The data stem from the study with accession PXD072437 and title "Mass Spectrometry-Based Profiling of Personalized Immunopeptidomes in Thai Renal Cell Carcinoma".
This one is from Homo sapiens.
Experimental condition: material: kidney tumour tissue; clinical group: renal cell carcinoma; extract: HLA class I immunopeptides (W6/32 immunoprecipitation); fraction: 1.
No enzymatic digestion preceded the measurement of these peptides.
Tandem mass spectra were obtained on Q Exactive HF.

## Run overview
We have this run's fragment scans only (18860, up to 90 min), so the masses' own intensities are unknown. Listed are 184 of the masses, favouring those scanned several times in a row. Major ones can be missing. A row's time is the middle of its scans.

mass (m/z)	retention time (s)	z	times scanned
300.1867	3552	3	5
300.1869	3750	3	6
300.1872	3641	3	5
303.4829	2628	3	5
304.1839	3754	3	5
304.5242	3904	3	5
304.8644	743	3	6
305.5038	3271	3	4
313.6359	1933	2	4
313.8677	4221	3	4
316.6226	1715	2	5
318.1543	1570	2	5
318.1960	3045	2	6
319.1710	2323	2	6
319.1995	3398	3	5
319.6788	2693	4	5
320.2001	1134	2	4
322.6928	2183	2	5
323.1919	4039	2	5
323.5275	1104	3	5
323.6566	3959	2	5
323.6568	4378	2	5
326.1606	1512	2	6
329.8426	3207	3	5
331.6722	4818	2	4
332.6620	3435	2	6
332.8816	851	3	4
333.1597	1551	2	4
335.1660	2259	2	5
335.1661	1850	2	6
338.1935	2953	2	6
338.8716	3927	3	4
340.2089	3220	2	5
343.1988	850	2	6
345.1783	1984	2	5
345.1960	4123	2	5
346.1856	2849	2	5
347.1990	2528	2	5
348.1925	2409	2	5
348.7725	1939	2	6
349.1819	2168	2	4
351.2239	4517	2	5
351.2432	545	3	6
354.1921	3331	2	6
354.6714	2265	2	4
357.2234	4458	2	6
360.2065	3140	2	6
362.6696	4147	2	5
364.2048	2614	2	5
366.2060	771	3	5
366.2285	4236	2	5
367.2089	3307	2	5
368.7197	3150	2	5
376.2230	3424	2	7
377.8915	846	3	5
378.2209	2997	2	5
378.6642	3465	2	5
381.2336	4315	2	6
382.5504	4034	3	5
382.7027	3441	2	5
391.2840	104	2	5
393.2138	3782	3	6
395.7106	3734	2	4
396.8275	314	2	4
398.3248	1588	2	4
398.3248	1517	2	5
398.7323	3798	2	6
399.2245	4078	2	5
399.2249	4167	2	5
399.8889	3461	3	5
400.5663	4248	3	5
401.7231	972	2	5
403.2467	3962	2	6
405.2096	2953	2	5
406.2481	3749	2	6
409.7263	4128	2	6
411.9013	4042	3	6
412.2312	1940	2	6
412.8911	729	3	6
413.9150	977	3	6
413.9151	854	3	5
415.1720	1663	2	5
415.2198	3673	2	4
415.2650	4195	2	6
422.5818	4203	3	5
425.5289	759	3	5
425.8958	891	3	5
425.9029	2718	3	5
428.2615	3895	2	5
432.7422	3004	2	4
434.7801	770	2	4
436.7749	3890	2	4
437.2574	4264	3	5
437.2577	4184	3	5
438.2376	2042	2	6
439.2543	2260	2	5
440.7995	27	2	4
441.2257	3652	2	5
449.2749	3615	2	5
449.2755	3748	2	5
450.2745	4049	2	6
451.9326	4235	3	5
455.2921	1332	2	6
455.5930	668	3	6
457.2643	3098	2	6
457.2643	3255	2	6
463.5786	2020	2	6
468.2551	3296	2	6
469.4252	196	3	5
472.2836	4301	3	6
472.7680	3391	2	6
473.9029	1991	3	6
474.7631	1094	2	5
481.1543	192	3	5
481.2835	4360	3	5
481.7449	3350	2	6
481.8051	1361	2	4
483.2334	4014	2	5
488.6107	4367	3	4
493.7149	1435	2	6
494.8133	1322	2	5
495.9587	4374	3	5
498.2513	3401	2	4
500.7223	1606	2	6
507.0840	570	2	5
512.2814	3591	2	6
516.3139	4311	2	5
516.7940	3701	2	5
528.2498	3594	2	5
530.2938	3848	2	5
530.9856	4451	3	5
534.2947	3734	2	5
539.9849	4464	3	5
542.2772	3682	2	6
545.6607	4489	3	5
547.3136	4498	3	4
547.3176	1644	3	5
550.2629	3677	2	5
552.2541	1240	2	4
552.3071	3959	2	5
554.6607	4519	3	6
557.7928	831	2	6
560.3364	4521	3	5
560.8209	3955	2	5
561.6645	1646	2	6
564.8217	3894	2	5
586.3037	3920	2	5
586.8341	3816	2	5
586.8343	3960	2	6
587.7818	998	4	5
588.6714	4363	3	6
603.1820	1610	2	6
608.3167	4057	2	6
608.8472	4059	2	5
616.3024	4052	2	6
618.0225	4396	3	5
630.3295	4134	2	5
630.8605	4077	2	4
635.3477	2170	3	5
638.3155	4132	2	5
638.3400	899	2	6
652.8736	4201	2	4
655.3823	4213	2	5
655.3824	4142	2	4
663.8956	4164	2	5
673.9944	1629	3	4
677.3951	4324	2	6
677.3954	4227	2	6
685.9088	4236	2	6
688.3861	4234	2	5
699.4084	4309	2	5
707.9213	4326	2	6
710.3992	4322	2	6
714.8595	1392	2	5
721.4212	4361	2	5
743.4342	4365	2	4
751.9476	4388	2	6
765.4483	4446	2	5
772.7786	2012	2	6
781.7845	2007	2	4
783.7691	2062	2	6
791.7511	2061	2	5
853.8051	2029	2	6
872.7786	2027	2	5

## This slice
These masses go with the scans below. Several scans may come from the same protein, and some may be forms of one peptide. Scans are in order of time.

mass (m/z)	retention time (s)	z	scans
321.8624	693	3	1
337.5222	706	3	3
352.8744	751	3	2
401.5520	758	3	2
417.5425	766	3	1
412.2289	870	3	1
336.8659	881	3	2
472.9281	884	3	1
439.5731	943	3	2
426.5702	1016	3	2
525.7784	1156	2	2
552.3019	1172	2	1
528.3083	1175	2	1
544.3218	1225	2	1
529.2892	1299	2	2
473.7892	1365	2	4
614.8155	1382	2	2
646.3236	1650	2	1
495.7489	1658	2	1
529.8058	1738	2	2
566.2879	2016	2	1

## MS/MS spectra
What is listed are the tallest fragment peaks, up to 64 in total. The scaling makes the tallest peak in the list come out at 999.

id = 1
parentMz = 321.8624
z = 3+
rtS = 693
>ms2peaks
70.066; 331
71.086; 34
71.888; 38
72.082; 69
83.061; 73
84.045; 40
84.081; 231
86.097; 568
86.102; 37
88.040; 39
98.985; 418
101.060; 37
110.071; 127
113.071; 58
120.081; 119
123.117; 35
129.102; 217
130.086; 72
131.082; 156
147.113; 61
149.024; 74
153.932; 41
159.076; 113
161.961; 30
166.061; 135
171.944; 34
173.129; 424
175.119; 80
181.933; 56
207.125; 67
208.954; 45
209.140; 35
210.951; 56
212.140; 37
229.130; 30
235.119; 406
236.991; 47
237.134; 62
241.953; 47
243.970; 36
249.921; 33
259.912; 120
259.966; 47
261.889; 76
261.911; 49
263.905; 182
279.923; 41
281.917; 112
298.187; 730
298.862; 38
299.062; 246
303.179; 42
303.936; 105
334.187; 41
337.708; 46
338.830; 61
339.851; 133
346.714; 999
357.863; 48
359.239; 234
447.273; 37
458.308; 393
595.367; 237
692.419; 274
Best match: ASIPHVIAR (very high, 99%)
Ions assigned: Imm-P at 70.066, Imm-V at 72.082, Imm-L/I at 86.097, Imm-H at 110.071, a2 at 131.082, b2 at 159.076, y1 at 175.119, internal PH-CO at 207.125, internal HV-CO at 209.140, y2-NH3 at 229.130, internal PH at 235.119, internal HV at 237.134, y5²⁺ at 298.187, internal PHV at 334.187, y6²⁺ at 346.714, y3 at 359.239, internal IPHV at 447.273, y4 at 458.308, y5 at 595.367, y6 at 692.419

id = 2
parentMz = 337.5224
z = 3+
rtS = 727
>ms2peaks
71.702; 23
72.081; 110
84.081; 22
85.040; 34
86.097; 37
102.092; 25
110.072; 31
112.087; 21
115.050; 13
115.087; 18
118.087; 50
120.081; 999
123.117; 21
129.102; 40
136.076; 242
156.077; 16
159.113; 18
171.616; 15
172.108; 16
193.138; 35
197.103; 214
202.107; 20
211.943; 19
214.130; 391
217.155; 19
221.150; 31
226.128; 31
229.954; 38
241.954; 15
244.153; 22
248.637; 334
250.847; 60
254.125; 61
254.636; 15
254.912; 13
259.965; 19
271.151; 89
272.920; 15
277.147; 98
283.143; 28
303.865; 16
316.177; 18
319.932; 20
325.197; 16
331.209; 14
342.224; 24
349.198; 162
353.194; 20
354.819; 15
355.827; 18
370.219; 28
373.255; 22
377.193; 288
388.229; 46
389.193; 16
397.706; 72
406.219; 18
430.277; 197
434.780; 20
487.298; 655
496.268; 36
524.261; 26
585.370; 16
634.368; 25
Best match: GRYFGGRVV (very high, 99%)
Ions assigned: Imm-V at 72.081, Imm-R-NH3 at 112.087, internal GG at 115.050, y1 at 118.087, Imm-F at 120.081, Imm-Y at 136.076, b2-NH3 at 197.103, b2 at 214.130, y2 at 217.155, y5²⁺ at 244.153, internal GGR at 271.151, a3 at 349.198, internal GGRV at 370.219, y3 at 373.255, b3 at 377.193, b7-NH3²⁺ at 389.193, b7²⁺ at 397.706, y4 at 430.277, y5 at 487.298, a4 at 496.268, b4 at 524.261, y6 at 634.368

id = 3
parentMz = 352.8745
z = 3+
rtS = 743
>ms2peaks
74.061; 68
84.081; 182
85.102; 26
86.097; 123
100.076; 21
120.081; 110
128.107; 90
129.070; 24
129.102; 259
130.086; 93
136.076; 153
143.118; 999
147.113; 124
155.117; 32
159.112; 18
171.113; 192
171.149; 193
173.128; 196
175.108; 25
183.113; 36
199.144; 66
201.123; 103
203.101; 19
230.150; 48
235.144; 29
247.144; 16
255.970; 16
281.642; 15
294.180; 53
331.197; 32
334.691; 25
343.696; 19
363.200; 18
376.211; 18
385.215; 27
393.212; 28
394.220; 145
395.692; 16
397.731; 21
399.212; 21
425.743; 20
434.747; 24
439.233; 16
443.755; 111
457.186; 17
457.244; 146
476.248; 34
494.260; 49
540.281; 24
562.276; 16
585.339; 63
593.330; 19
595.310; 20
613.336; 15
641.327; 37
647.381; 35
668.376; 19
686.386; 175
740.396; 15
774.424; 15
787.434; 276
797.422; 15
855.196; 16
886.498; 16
Best match: AVVTTKYFK (very high, 99%)
Ions assigned: y1²⁺ at 74.061, Imm-K-NH3 at 84.081, Imm-F at 120.081, y1-H2O at 129.102, y1-NH3 at 130.086, Imm-Y at 136.076, a2 at 143.118, y1 at 147.113, b2 at 171.113, internal VV-CO at 171.149, internal VT-CO at 173.128, internal TT-CO at 175.108, internal VT-H2O at 183.113, internal VV at 199.144, internal VT at 201.123, internal TT at 203.101, internal TK at 230.150, y2 at 294.180, internal TTK at 331.197, y5-H2O²⁺ at 334.691, y5²⁺ at 343.696, y6-H2O²⁺ at 385.215, internal TKY at 393.212, y6²⁺ at 394.220, y7-H2O²⁺ at 434.747, y3-H2O at 439.233, y7²⁺ at 443.755, y3 at 457.244, internal TTKY at 494.260, internal TKYF at 540.281, y4 at 585.339, y5-H2O at 668.376, y5 at 686.386, y6 at 787.434, y7 at 886.498

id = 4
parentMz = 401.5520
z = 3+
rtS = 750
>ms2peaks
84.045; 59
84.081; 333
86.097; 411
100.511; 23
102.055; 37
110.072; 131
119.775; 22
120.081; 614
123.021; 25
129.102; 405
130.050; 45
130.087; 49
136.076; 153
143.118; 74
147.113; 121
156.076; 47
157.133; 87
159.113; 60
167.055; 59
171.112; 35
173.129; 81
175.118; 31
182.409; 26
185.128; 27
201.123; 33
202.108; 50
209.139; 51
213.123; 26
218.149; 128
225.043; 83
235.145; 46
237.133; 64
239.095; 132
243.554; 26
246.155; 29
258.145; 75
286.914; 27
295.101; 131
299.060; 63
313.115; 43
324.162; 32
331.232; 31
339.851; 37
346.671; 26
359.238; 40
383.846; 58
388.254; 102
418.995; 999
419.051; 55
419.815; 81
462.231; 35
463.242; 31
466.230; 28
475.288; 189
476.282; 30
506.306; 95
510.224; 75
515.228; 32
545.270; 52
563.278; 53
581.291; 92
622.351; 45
Best match: KTYSTFSGLAK (very high, 99%)
Ions assigned: Imm-K-NH3 at 84.081, Imm-L/I at 86.097, Imm-F at 120.081, y1-H2O at 129.102, y1-NH3 at 130.087, Imm-Y at 136.076, y1 at 147.113, y2-NH3 at 201.123, b2-NH3 at 213.123, y2 at 218.149, internal SGL at 258.145, y3 at 331.232, y4 at 388.254, b4-H2O at 462.231, y5 at 475.288, b5-H2O at 563.278, b5 at 581.291, y6 at 622.351

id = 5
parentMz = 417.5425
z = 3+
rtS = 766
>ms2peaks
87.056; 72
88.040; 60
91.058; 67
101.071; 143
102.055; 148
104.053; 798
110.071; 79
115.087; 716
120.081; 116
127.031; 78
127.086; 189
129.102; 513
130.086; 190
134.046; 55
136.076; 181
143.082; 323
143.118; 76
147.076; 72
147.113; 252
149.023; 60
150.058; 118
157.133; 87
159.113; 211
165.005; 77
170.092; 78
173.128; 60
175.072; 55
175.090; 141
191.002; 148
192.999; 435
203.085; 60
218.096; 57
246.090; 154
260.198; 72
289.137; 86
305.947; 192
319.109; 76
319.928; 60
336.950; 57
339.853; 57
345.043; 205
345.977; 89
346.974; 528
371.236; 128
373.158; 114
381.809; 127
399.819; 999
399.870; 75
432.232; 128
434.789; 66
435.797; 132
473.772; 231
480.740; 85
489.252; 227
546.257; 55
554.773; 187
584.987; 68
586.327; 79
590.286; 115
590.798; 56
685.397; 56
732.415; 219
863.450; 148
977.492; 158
Best match: AAMNMGRPFQK (very high, 99%)
Ions assigned: Imm-N at 87.056, Imm-Q at 101.071, Imm-M at 104.053, a2 at 115.087, Imm-F at 120.081, y1-H2O at 129.102, y1-NH3 at 130.086, b2 at 143.082, y1 at 147.113, y7²⁺ at 432.232, y8-NH3²⁺ at 480.740, y8²⁺ at 489.252, y9-NH3²⁺ at 546.257, y9²⁺ at 554.773, y10²⁺ at 590.286, y6 at 732.415, y7 at 863.450, y8 at 977.492

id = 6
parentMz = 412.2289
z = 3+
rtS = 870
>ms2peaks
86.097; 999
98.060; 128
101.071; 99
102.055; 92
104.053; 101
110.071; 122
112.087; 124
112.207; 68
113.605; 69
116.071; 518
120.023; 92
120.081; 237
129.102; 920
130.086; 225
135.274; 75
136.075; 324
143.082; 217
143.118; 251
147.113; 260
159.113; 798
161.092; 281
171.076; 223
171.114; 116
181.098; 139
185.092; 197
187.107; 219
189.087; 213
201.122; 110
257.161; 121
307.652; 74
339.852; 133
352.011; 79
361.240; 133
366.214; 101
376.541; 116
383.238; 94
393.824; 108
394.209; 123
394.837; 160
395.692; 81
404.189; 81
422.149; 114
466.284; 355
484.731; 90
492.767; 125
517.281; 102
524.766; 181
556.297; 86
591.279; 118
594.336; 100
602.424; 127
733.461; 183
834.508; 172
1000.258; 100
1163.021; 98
Best match: STDPTMIKTLK (very high, 99%)
Ions assigned: Imm-L/I at 86.097, Imm-M at 104.053, y1-H2O at 129.102, y1-NH3 at 130.086, y1 at 147.113, a2 at 161.092, b2-H2O at 171.076, b2 at 189.087, y3 at 361.240, y8²⁺ at 466.284, y5 at 602.424, y6 at 733.461, y7 at 834.508

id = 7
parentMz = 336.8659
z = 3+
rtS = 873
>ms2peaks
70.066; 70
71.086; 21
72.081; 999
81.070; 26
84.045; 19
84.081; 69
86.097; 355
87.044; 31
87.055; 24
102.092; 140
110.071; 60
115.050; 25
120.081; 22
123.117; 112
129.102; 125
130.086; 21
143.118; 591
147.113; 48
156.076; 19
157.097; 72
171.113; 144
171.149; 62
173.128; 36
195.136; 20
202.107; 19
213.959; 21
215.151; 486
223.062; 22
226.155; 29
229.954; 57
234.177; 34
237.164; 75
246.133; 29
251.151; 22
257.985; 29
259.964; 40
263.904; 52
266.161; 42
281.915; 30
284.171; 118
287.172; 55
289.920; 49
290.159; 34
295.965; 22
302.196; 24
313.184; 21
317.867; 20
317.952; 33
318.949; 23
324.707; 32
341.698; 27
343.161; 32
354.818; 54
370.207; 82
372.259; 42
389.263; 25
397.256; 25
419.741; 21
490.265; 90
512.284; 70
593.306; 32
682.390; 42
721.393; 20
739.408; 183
Best match: AVVGGLDIHK (very high, 99%)
Ions assigned: Imm-V at 72.081, Imm-K-NH3 at 84.081, Imm-L/I at 86.097, internal GG-CO at 87.055, Imm-H at 110.071, internal GG at 115.050, y1-H2O at 129.102, y1-NH3 at 130.086, a2 at 143.118, y1 at 147.113, internal VG at 157.097, b2 at 171.113, internal IH at 251.151, y2-H2O at 266.161, y2 at 284.171, y5²⁺ at 313.184, y6²⁺ at 341.698, internal GGLD at 343.161, y7²⁺ at 370.207, y3 at 397.256, y8²⁺ at 419.741, y4 at 512.284, y6 at 682.390, y7-H2O at 721.393, y7 at 739.408

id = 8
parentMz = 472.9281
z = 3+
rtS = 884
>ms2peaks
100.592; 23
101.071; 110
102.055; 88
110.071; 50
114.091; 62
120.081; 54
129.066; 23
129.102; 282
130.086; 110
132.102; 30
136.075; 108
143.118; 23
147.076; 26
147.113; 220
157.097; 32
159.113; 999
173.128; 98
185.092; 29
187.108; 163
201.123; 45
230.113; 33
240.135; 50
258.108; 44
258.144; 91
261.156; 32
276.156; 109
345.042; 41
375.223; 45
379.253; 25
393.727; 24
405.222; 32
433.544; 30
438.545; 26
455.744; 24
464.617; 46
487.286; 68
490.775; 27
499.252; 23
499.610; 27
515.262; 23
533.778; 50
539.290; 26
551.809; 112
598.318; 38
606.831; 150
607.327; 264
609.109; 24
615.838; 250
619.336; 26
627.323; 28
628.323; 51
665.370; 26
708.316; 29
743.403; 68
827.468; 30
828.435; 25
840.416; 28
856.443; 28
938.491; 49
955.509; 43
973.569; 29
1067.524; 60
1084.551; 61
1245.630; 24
Best match: SVQETDRILVEK (very high, 99%)
Ions assigned: Imm-Q at 101.071, Imm-E at 102.055, y1-H2O at 129.102, y1-NH3 at 130.086, y1 at 147.113, a2 at 159.113, b2 at 187.108, internal QE-CO at 230.113, internal QE at 258.108, y2-H2O at 258.144, y2 at 276.156, y3 at 375.223, y6²⁺ at 379.253, y8²⁺ at 487.286, y9²⁺ at 551.809, y10-H2O²⁺ at 606.831, y10-NH3²⁺ at 607.327, y10²⁺ at 615.838, b11-NH3²⁺ at 627.323, y11²⁺ at 665.370, y8 at 973.569

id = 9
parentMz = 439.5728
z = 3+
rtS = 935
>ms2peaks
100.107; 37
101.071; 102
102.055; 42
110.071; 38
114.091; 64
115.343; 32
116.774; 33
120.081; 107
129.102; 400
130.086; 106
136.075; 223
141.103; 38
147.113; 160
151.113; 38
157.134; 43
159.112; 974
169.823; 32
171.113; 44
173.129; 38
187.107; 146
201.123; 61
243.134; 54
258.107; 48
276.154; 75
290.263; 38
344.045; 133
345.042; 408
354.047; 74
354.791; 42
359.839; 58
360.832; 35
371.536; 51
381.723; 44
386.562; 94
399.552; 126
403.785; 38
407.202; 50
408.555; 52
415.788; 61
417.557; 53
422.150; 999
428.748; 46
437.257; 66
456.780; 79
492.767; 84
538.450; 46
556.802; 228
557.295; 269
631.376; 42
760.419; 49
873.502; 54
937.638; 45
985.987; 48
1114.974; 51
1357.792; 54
Best match: SVQELENKIEK (very high, 99%)
Ions assigned: Imm-Q at 101.071, Imm-E at 102.055, y1-H2O at 129.102, y1-NH3 at 130.086, y1 at 147.113, a2 at 159.112, b2 at 187.107, y2 at 276.154, y7²⁺ at 437.257, y8-H2O²⁺ at 492.767, y9-H2O²⁺ at 556.802, b5 at 557.295, y5 at 631.376, y6 at 760.419, y7 at 873.502

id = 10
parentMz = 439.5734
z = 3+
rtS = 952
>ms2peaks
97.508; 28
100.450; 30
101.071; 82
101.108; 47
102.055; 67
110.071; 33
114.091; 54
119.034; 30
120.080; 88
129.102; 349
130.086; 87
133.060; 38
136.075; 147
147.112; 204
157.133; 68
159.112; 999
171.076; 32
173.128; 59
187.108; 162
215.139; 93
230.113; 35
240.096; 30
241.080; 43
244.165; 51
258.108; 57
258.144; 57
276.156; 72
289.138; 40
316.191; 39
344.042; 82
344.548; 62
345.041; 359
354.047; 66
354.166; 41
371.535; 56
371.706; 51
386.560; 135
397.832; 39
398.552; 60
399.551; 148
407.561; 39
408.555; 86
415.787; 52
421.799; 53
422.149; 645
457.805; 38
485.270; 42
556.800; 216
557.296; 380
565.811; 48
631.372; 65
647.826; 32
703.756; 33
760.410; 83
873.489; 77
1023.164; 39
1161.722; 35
Same precursor as scan 9 and at about the same time. Shared peaks include scan 9's b2, b5, y1, y2, y5, y6 and y7.
Best match: SVQELENKIEK (very high, 99%)
Ions assigned: Imm-Q at 101.071, Imm-K at 101.108, Imm-E at 102.055, y1-H2O at 129.102, y1-NH3 at 130.086, y1 at 147.112, a2 at 159.112, b2 at 187.108, internal QE-CO at 230.113, internal QE-H2O at 240.096, internal QE at 258.108, y2-H2O at 258.144, y2 at 276.156, y5²⁺ at 316.191, y6-H2O²⁺ at 371.706, internal LENK at 485.270, y9-H2O²⁺ at 556.800, b5 at 557.296, y9²⁺ at 565.811, y5 at 631.372, y6 at 760.410, y7 at 873.489

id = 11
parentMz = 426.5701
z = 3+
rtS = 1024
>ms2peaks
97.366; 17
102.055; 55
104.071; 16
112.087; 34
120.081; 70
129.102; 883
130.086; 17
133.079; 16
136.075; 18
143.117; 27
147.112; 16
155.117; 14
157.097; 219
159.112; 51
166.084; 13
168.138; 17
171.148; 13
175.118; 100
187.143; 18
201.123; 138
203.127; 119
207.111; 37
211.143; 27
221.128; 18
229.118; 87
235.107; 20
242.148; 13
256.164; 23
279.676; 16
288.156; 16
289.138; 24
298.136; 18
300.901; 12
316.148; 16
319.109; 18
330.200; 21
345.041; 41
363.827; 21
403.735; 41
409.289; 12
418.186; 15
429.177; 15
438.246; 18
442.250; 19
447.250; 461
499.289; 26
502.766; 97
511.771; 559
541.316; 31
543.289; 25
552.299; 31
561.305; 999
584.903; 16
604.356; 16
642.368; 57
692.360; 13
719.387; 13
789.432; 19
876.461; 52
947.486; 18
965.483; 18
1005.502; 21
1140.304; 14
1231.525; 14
Best match: GVVESFTVQRR (very high, 99%)
Ions assigned: Imm-E at 102.055, Imm-R-NH3 at 112.087, Imm-F at 120.081, a2 at 129.102, b2 at 157.097, y1 at 175.118, internal TV at 201.123, internal SF-CO at 207.111, internal VE at 229.118, internal SF at 235.107, b3 at 256.164, y4²⁺ at 279.676, internal VES-H2O at 298.136, internal VES at 316.148, y5²⁺ at 330.200, y6²⁺ at 403.735, y7-H2O²⁺ at 438.246, y3-NH3 at 442.250, y7²⁺ at 447.250, y8-H2O²⁺ at 502.766, y8²⁺ at 511.771, y4-NH3 at 541.316, b10-H2O²⁺ at 543.289, b10²⁺ at 552.299, y9²⁺ at 561.305, y5-NH3 at 642.368, y6-NH3 at 789.432, y7-NH3 at 876.461, b9 at 947.486, y8-NH3 at 1005.502

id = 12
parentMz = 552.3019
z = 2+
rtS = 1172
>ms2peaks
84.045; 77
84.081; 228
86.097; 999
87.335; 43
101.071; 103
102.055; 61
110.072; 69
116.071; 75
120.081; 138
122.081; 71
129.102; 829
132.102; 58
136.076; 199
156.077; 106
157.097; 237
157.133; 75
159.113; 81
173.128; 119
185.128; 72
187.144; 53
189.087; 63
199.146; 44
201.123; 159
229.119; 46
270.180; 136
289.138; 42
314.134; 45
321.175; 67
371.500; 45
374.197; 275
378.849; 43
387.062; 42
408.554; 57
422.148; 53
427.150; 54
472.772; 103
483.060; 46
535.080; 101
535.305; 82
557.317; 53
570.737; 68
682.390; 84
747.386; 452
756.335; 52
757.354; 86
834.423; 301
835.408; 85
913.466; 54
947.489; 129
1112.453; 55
Best match: GVLSPDTISSK (very high, 99%)
Ions assigned: Imm-K-NH3 at 84.081, Imm-L/I at 86.097, a2 at 129.102, b2 at 157.097, internal LS-CO at 173.128, internal LS at 201.123, b3 at 270.180, internal PDT at 314.134, y3 at 321.175, y7²⁺ at 374.197, y5 at 535.305, y7 at 747.386, y8 at 834.423, y9 at 947.489

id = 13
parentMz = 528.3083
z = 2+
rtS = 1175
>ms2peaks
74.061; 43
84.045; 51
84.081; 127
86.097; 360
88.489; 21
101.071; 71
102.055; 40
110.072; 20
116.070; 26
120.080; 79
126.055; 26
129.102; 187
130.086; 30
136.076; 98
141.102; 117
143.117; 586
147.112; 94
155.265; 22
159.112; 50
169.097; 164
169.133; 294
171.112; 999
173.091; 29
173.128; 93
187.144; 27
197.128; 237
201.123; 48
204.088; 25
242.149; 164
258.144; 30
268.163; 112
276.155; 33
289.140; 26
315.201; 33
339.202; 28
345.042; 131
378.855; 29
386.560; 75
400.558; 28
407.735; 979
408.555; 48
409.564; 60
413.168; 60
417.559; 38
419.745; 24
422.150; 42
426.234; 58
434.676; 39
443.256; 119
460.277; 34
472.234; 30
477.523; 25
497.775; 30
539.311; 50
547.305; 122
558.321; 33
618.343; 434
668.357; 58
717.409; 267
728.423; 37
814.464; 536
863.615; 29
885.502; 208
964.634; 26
Best match: AVAPVASALEK (very high, 99%)
Ions assigned: Imm-E-H2O at 84.045, Imm-K-NH3 at 84.081, Imm-L/I at 86.097, Imm-E at 102.055, y1-H2O at 129.102, y1-NH3 at 130.086, internal AP-CO at 141.102, a2 at 143.117, y1 at 147.112, internal AP at 169.097, internal PV-CO at 169.133, b2 at 171.112, internal PV at 197.128, b3 at 242.149, y2-H2O at 258.144, internal VAP at 268.163, y2 at 276.155, b4 at 339.202, y8²⁺ at 407.735, internal PVASA at 426.234, y9²⁺ at 443.256, y4 at 460.277, y5 at 547.305, y6 at 618.343, y7 at 717.409, y8 at 814.464, y9 at 885.502

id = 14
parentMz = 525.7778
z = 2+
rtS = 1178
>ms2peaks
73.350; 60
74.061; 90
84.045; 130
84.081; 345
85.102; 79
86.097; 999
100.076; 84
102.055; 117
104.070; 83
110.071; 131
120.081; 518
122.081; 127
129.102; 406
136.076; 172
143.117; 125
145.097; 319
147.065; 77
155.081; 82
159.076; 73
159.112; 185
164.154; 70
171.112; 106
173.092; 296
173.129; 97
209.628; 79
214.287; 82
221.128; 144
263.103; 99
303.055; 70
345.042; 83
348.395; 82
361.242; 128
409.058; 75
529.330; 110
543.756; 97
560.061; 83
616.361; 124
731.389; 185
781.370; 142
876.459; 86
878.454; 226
Best match: ATFDSPATLK (high, 90%)
Ions assigned: Imm-T at 74.061, Imm-K-NH3 at 84.081, Imm-L/I at 86.097, Imm-F at 120.081, y1-H2O at 129.102, a2 at 145.097, b2-H2O at 155.081, b2 at 173.092, internal FD at 263.103, y3 at 361.242, y5 at 529.330, y6 at 616.361, y7 at 731.389, y8 at 878.454

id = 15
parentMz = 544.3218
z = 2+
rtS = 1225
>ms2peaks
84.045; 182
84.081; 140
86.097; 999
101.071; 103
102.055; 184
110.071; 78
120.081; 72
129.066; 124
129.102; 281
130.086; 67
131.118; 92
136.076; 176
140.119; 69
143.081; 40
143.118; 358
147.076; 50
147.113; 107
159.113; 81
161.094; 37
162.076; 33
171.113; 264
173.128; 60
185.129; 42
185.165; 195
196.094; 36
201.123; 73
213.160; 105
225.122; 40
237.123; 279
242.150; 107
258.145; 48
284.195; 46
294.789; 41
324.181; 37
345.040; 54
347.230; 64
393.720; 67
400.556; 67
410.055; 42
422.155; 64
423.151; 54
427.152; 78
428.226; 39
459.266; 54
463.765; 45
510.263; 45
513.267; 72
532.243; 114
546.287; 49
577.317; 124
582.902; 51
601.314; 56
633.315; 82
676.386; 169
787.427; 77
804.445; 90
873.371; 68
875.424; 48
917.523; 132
Best match: AVLQVTETVK (very high, 99%)
Ions assigned: Imm-E-H2O at 84.045, Imm-K-NH3 at 84.081, Imm-L/I at 86.097, Imm-Q at 101.071, Imm-E at 102.055, y1-H2O at 129.102, y1-NH3 at 130.086, a2 at 143.118, y1 at 147.113, b2 at 171.113, internal VT-CO at 173.128, internal VL-CO at 185.165, internal VT at 201.123, internal VL at 213.160, internal LQ at 242.150, b3 at 284.195, y3 at 347.230, y7-H2O²⁺ at 393.720, y8²⁺ at 459.266, y5 at 577.317, y6 at 676.386, y7-NH3 at 787.427, y7 at 804.445, y8 at 917.523

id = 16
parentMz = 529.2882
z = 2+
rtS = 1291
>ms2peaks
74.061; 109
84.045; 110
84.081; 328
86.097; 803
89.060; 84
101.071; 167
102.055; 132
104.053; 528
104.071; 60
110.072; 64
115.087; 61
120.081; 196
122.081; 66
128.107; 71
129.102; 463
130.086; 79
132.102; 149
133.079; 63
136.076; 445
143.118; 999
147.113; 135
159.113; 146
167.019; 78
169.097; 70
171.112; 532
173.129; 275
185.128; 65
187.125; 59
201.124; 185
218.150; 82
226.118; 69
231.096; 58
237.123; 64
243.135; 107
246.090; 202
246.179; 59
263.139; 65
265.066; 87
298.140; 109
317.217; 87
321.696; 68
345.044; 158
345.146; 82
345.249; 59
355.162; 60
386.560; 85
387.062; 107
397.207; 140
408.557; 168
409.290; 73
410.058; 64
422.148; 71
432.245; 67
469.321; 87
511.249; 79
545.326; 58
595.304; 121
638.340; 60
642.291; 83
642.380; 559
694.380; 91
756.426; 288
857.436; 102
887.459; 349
Best match: AVMNPAEVVK (very high, 99%)
Ions assigned: Imm-E-H2O at 84.045, Imm-K-NH3 at 84.081, Imm-E at 102.055, Imm-M at 104.053, y1-H2O at 129.102, y1-NH3 at 130.086, a2 at 143.118, y1 at 147.113, b2 at 171.112, y2 at 246.179, internal PAE at 298.140, y6²⁺ at 321.696, y3 at 345.249, internal PAEV at 397.207, y5 at 545.326, y6 at 642.380, y7 at 756.426, y8 at 887.459

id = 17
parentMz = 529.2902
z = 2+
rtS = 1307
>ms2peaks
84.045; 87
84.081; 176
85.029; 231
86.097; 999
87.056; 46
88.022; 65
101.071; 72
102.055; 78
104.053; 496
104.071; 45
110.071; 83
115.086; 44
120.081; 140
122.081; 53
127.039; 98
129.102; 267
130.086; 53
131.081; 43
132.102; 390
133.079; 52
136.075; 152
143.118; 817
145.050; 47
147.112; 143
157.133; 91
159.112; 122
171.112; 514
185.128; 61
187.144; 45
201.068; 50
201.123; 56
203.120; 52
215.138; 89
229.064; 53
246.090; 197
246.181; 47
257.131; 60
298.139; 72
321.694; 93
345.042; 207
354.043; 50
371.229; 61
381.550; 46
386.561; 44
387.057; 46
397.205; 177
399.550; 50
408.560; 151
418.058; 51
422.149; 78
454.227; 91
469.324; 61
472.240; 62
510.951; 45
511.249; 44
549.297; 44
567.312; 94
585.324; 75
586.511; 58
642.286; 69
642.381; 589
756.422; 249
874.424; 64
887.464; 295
The same precursor as scan 16 and at about the same time. Recurring here: that scan's b2, y1, y2, y6, y6²⁺, y7 and y8.
Best match: AVMNPAEVVK (very high, 98%)
Ions assigned: Imm-E-H2O at 84.045, Imm-K-NH3 at 84.081, Imm-N at 87.056, Imm-E at 102.055, Imm-M at 104.053, y1-H2O at 129.102, y1-NH3 at 130.086, a2 at 143.118, y1 at 147.112, b2 at 171.112, y2 at 246.181, internal PAE at 298.139, y6²⁺ at 321.694, internal PAEV at 397.205, y6 at 642.381, y7 at 756.422, y8 at 887.464

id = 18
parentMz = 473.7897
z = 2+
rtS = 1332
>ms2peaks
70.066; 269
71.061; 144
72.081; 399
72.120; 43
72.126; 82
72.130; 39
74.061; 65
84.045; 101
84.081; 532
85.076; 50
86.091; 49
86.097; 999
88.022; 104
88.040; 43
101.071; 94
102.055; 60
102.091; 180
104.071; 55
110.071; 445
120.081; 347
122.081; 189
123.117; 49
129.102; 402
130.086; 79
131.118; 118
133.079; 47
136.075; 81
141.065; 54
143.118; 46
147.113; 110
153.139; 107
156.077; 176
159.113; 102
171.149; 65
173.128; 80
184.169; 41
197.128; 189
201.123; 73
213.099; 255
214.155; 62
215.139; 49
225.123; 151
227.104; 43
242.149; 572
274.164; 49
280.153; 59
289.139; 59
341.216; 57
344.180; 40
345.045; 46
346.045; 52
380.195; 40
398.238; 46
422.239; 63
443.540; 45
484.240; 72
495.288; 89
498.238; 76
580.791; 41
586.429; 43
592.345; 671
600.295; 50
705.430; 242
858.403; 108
Best match: LQIPPGPPK (very high, 99%)
Ions assigned: Imm-P at 70.066, Imm-Q-NH3 at 84.045, Imm-K-NH3 at 84.081, Imm-L/I at 86.097, Imm-Q at 101.071, y1-H2O at 129.102, y1-NH3 at 130.086, y1 at 147.113, a2 at 214.155, b2-NH3 at 225.123, b2 at 242.149, y3 at 341.216, y4 at 398.238, y5 at 495.288, y6 at 592.345, y7 at 705.430

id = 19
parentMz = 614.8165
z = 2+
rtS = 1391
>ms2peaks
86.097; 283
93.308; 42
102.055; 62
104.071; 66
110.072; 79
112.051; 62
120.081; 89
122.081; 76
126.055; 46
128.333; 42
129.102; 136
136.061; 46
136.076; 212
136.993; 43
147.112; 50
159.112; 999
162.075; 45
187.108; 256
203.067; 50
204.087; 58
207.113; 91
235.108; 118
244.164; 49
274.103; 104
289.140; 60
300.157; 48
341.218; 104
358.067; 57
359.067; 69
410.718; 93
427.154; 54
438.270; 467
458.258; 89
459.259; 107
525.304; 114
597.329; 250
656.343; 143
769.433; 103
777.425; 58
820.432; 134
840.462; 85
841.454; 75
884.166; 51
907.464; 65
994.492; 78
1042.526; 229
Best match: SVSDALMSPPPK (very high, 99%)
Ions assigned: Imm-L/I at 86.097, y1-H2O at 129.102, y1 at 147.112, a2 at 159.112, b2 at 187.108, internal SD at 203.067, y2 at 244.164, internal SDA at 274.103, internal DAL at 300.157, y3 at 341.218, y4 at 438.270, y5 at 525.304, y6 at 656.343, y7 at 769.433, y8 at 840.462, y10 at 1042.526

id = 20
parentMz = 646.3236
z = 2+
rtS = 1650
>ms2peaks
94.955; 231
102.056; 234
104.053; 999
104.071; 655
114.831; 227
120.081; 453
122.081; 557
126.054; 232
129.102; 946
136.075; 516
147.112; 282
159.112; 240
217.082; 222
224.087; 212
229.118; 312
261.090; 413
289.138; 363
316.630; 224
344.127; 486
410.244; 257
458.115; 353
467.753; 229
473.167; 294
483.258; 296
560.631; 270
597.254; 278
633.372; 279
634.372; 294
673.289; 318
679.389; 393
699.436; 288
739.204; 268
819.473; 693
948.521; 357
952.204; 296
Best match: (-17.03)-QTMESVNLMKK (high, 90%)
Ions assigned: Imm-E at 102.056, Imm-M at 104.053, y1-H2O at 129.102, y1 at 147.112, b3 at 344.127, y7²⁺ at 410.244, b4 at 473.167, y5 at 633.372, y7 at 819.473, y8 at 948.521

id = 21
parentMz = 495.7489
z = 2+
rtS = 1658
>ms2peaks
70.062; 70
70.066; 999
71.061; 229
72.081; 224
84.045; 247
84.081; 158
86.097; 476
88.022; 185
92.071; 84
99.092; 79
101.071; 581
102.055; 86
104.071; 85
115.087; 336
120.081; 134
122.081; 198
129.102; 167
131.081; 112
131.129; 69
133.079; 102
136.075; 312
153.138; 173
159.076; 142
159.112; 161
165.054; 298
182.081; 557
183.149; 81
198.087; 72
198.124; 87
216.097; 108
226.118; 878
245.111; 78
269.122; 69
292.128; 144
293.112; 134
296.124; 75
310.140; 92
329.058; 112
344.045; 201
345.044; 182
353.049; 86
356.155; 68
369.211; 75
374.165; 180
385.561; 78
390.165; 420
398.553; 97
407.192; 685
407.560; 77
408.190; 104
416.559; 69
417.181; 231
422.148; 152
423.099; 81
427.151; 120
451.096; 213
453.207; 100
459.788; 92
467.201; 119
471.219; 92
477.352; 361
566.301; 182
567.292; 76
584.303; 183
Best match: ASQSPLPQY (very high, 99%)
Ions assigned: Imm-P at 70.066, Imm-Q-NH3 at 84.045, Imm-L/I at 86.097, Imm-Q at 101.071, a2 at 131.081, Imm-Y at 136.075, b2 at 159.076, y1 at 182.081, b3-H2O at 269.122, y2-H2O at 292.128, y2-NH3 at 293.112, y2 at 310.140, b4-H2O at 356.155, b4 at 374.165, y3-NH3 at 390.165, y3 at 407.192, b5-H2O at 453.207, b5 at 471.219, b6 at 584.303

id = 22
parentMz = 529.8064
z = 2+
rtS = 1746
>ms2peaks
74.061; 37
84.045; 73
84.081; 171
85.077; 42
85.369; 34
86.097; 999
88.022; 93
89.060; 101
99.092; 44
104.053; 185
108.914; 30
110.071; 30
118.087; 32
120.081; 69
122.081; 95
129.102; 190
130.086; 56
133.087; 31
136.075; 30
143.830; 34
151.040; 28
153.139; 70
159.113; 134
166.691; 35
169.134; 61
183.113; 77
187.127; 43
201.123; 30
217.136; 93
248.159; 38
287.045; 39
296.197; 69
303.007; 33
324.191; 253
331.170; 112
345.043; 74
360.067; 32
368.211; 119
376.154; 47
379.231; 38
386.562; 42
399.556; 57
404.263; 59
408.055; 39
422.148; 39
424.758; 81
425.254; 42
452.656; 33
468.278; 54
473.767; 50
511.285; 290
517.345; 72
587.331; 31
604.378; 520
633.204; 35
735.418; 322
Best match: (-17.03)-QVIMSIRTK (very high, 99%)
Ions assigned: Imm-T at 74.061, a1 at 84.045, Imm-K-NH3 at 84.081, Imm-L/I at 86.097, Imm-M at 104.053, y1-H2O at 129.102, y1-NH3 at 130.086, a2 at 183.113, internal SI at 201.123, y2 at 248.159, a3 at 296.197, b3 at 324.191, y6²⁺ at 368.211, y3 at 404.263, y7²⁺ at 424.758, y4 at 517.345, y5 at 604.378, y6 at 735.418

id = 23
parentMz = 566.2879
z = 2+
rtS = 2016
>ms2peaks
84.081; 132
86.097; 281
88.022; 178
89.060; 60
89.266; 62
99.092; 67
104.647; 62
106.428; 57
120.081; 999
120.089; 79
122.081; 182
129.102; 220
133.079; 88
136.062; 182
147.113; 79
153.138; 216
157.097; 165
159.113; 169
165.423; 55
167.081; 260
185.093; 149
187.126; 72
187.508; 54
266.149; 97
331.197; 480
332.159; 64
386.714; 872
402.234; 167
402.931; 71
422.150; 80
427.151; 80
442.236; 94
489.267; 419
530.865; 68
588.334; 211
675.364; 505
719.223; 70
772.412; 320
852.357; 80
Best match: (-17.03)-QTFPSVSAPSK (very high, 99%)
Ions assigned: Imm-K-NH3 at 84.081, Imm-F at 120.081, y1-H2O at 129.102, y1 at 147.113, a2 at 185.093, y3 at 331.197, a3 at 332.159, y8²⁺ at 386.714, y4 at 402.234, y5 at 489.267, y6 at 588.334, y7 at 675.364, y8 at 772.412

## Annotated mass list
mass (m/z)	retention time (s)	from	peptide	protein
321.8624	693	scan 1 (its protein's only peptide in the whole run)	ASIPHVIAR	ACTR8 (rests on one peptide)
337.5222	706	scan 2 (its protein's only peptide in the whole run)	GRYFGGRVV	RBM17 (rests on one peptide)
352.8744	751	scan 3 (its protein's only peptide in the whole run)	AVVTTKYFK	SLC16A4 (rests on one peptide)
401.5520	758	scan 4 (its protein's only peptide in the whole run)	KTYSTFSGLAK	SNAI2 (rests on one peptide)
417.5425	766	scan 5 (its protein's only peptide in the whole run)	AAMNMGRPFQK	LARP4 (rests on one peptide)
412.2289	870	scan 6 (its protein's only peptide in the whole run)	STDPTMIKTLK	AP3B1 (rests on one peptide)
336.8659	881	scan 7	AVVGGLDIHK	PPP3R1
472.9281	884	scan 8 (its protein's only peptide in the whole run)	SVQETDRILVEK	EMC4 (rests on one peptide)
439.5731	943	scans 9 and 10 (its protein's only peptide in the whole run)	SVQELENKIEK	IKBIP (rests on one peptide)
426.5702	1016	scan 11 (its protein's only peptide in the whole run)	GVVESFTVQRR	HLA-DRB1 (or a close relative) (rests on one peptide)
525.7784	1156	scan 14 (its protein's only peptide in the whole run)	ATFDSPATLK	ZNF341 (rests on one peptide)
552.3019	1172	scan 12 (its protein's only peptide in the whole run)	GVLSPDTISSK	CENPC (rests on one peptide)
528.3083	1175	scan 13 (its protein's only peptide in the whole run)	AVAPVASALEK	MAZ (rests on one peptide)
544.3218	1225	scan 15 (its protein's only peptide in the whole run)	AVLQVTETVK	NUP214 (rests on one peptide)
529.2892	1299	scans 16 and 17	AVMNPAEVVK	SLC25A37
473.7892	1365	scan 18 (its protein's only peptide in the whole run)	LQIPPGPPK	RAB11FIP5 (rests on one peptide)
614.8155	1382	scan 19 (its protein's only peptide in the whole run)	SVSDALMSPPPK	DIDO1 (rests on one peptide)
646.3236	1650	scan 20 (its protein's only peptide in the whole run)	(-17.03)-QTMESVNLMKK	PAFAH2 (rests on one peptide)
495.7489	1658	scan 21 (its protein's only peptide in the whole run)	ASQSPLPQY	YEATS2 (rests on one peptide)
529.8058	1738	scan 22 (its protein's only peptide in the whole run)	(-17.03)-QVIMSIRTK	RPL10L (or a close relative) (rests on one peptide)
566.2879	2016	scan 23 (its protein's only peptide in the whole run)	(-17.03)-QTFPSVSAPSK	ADAR (rests on one peptide)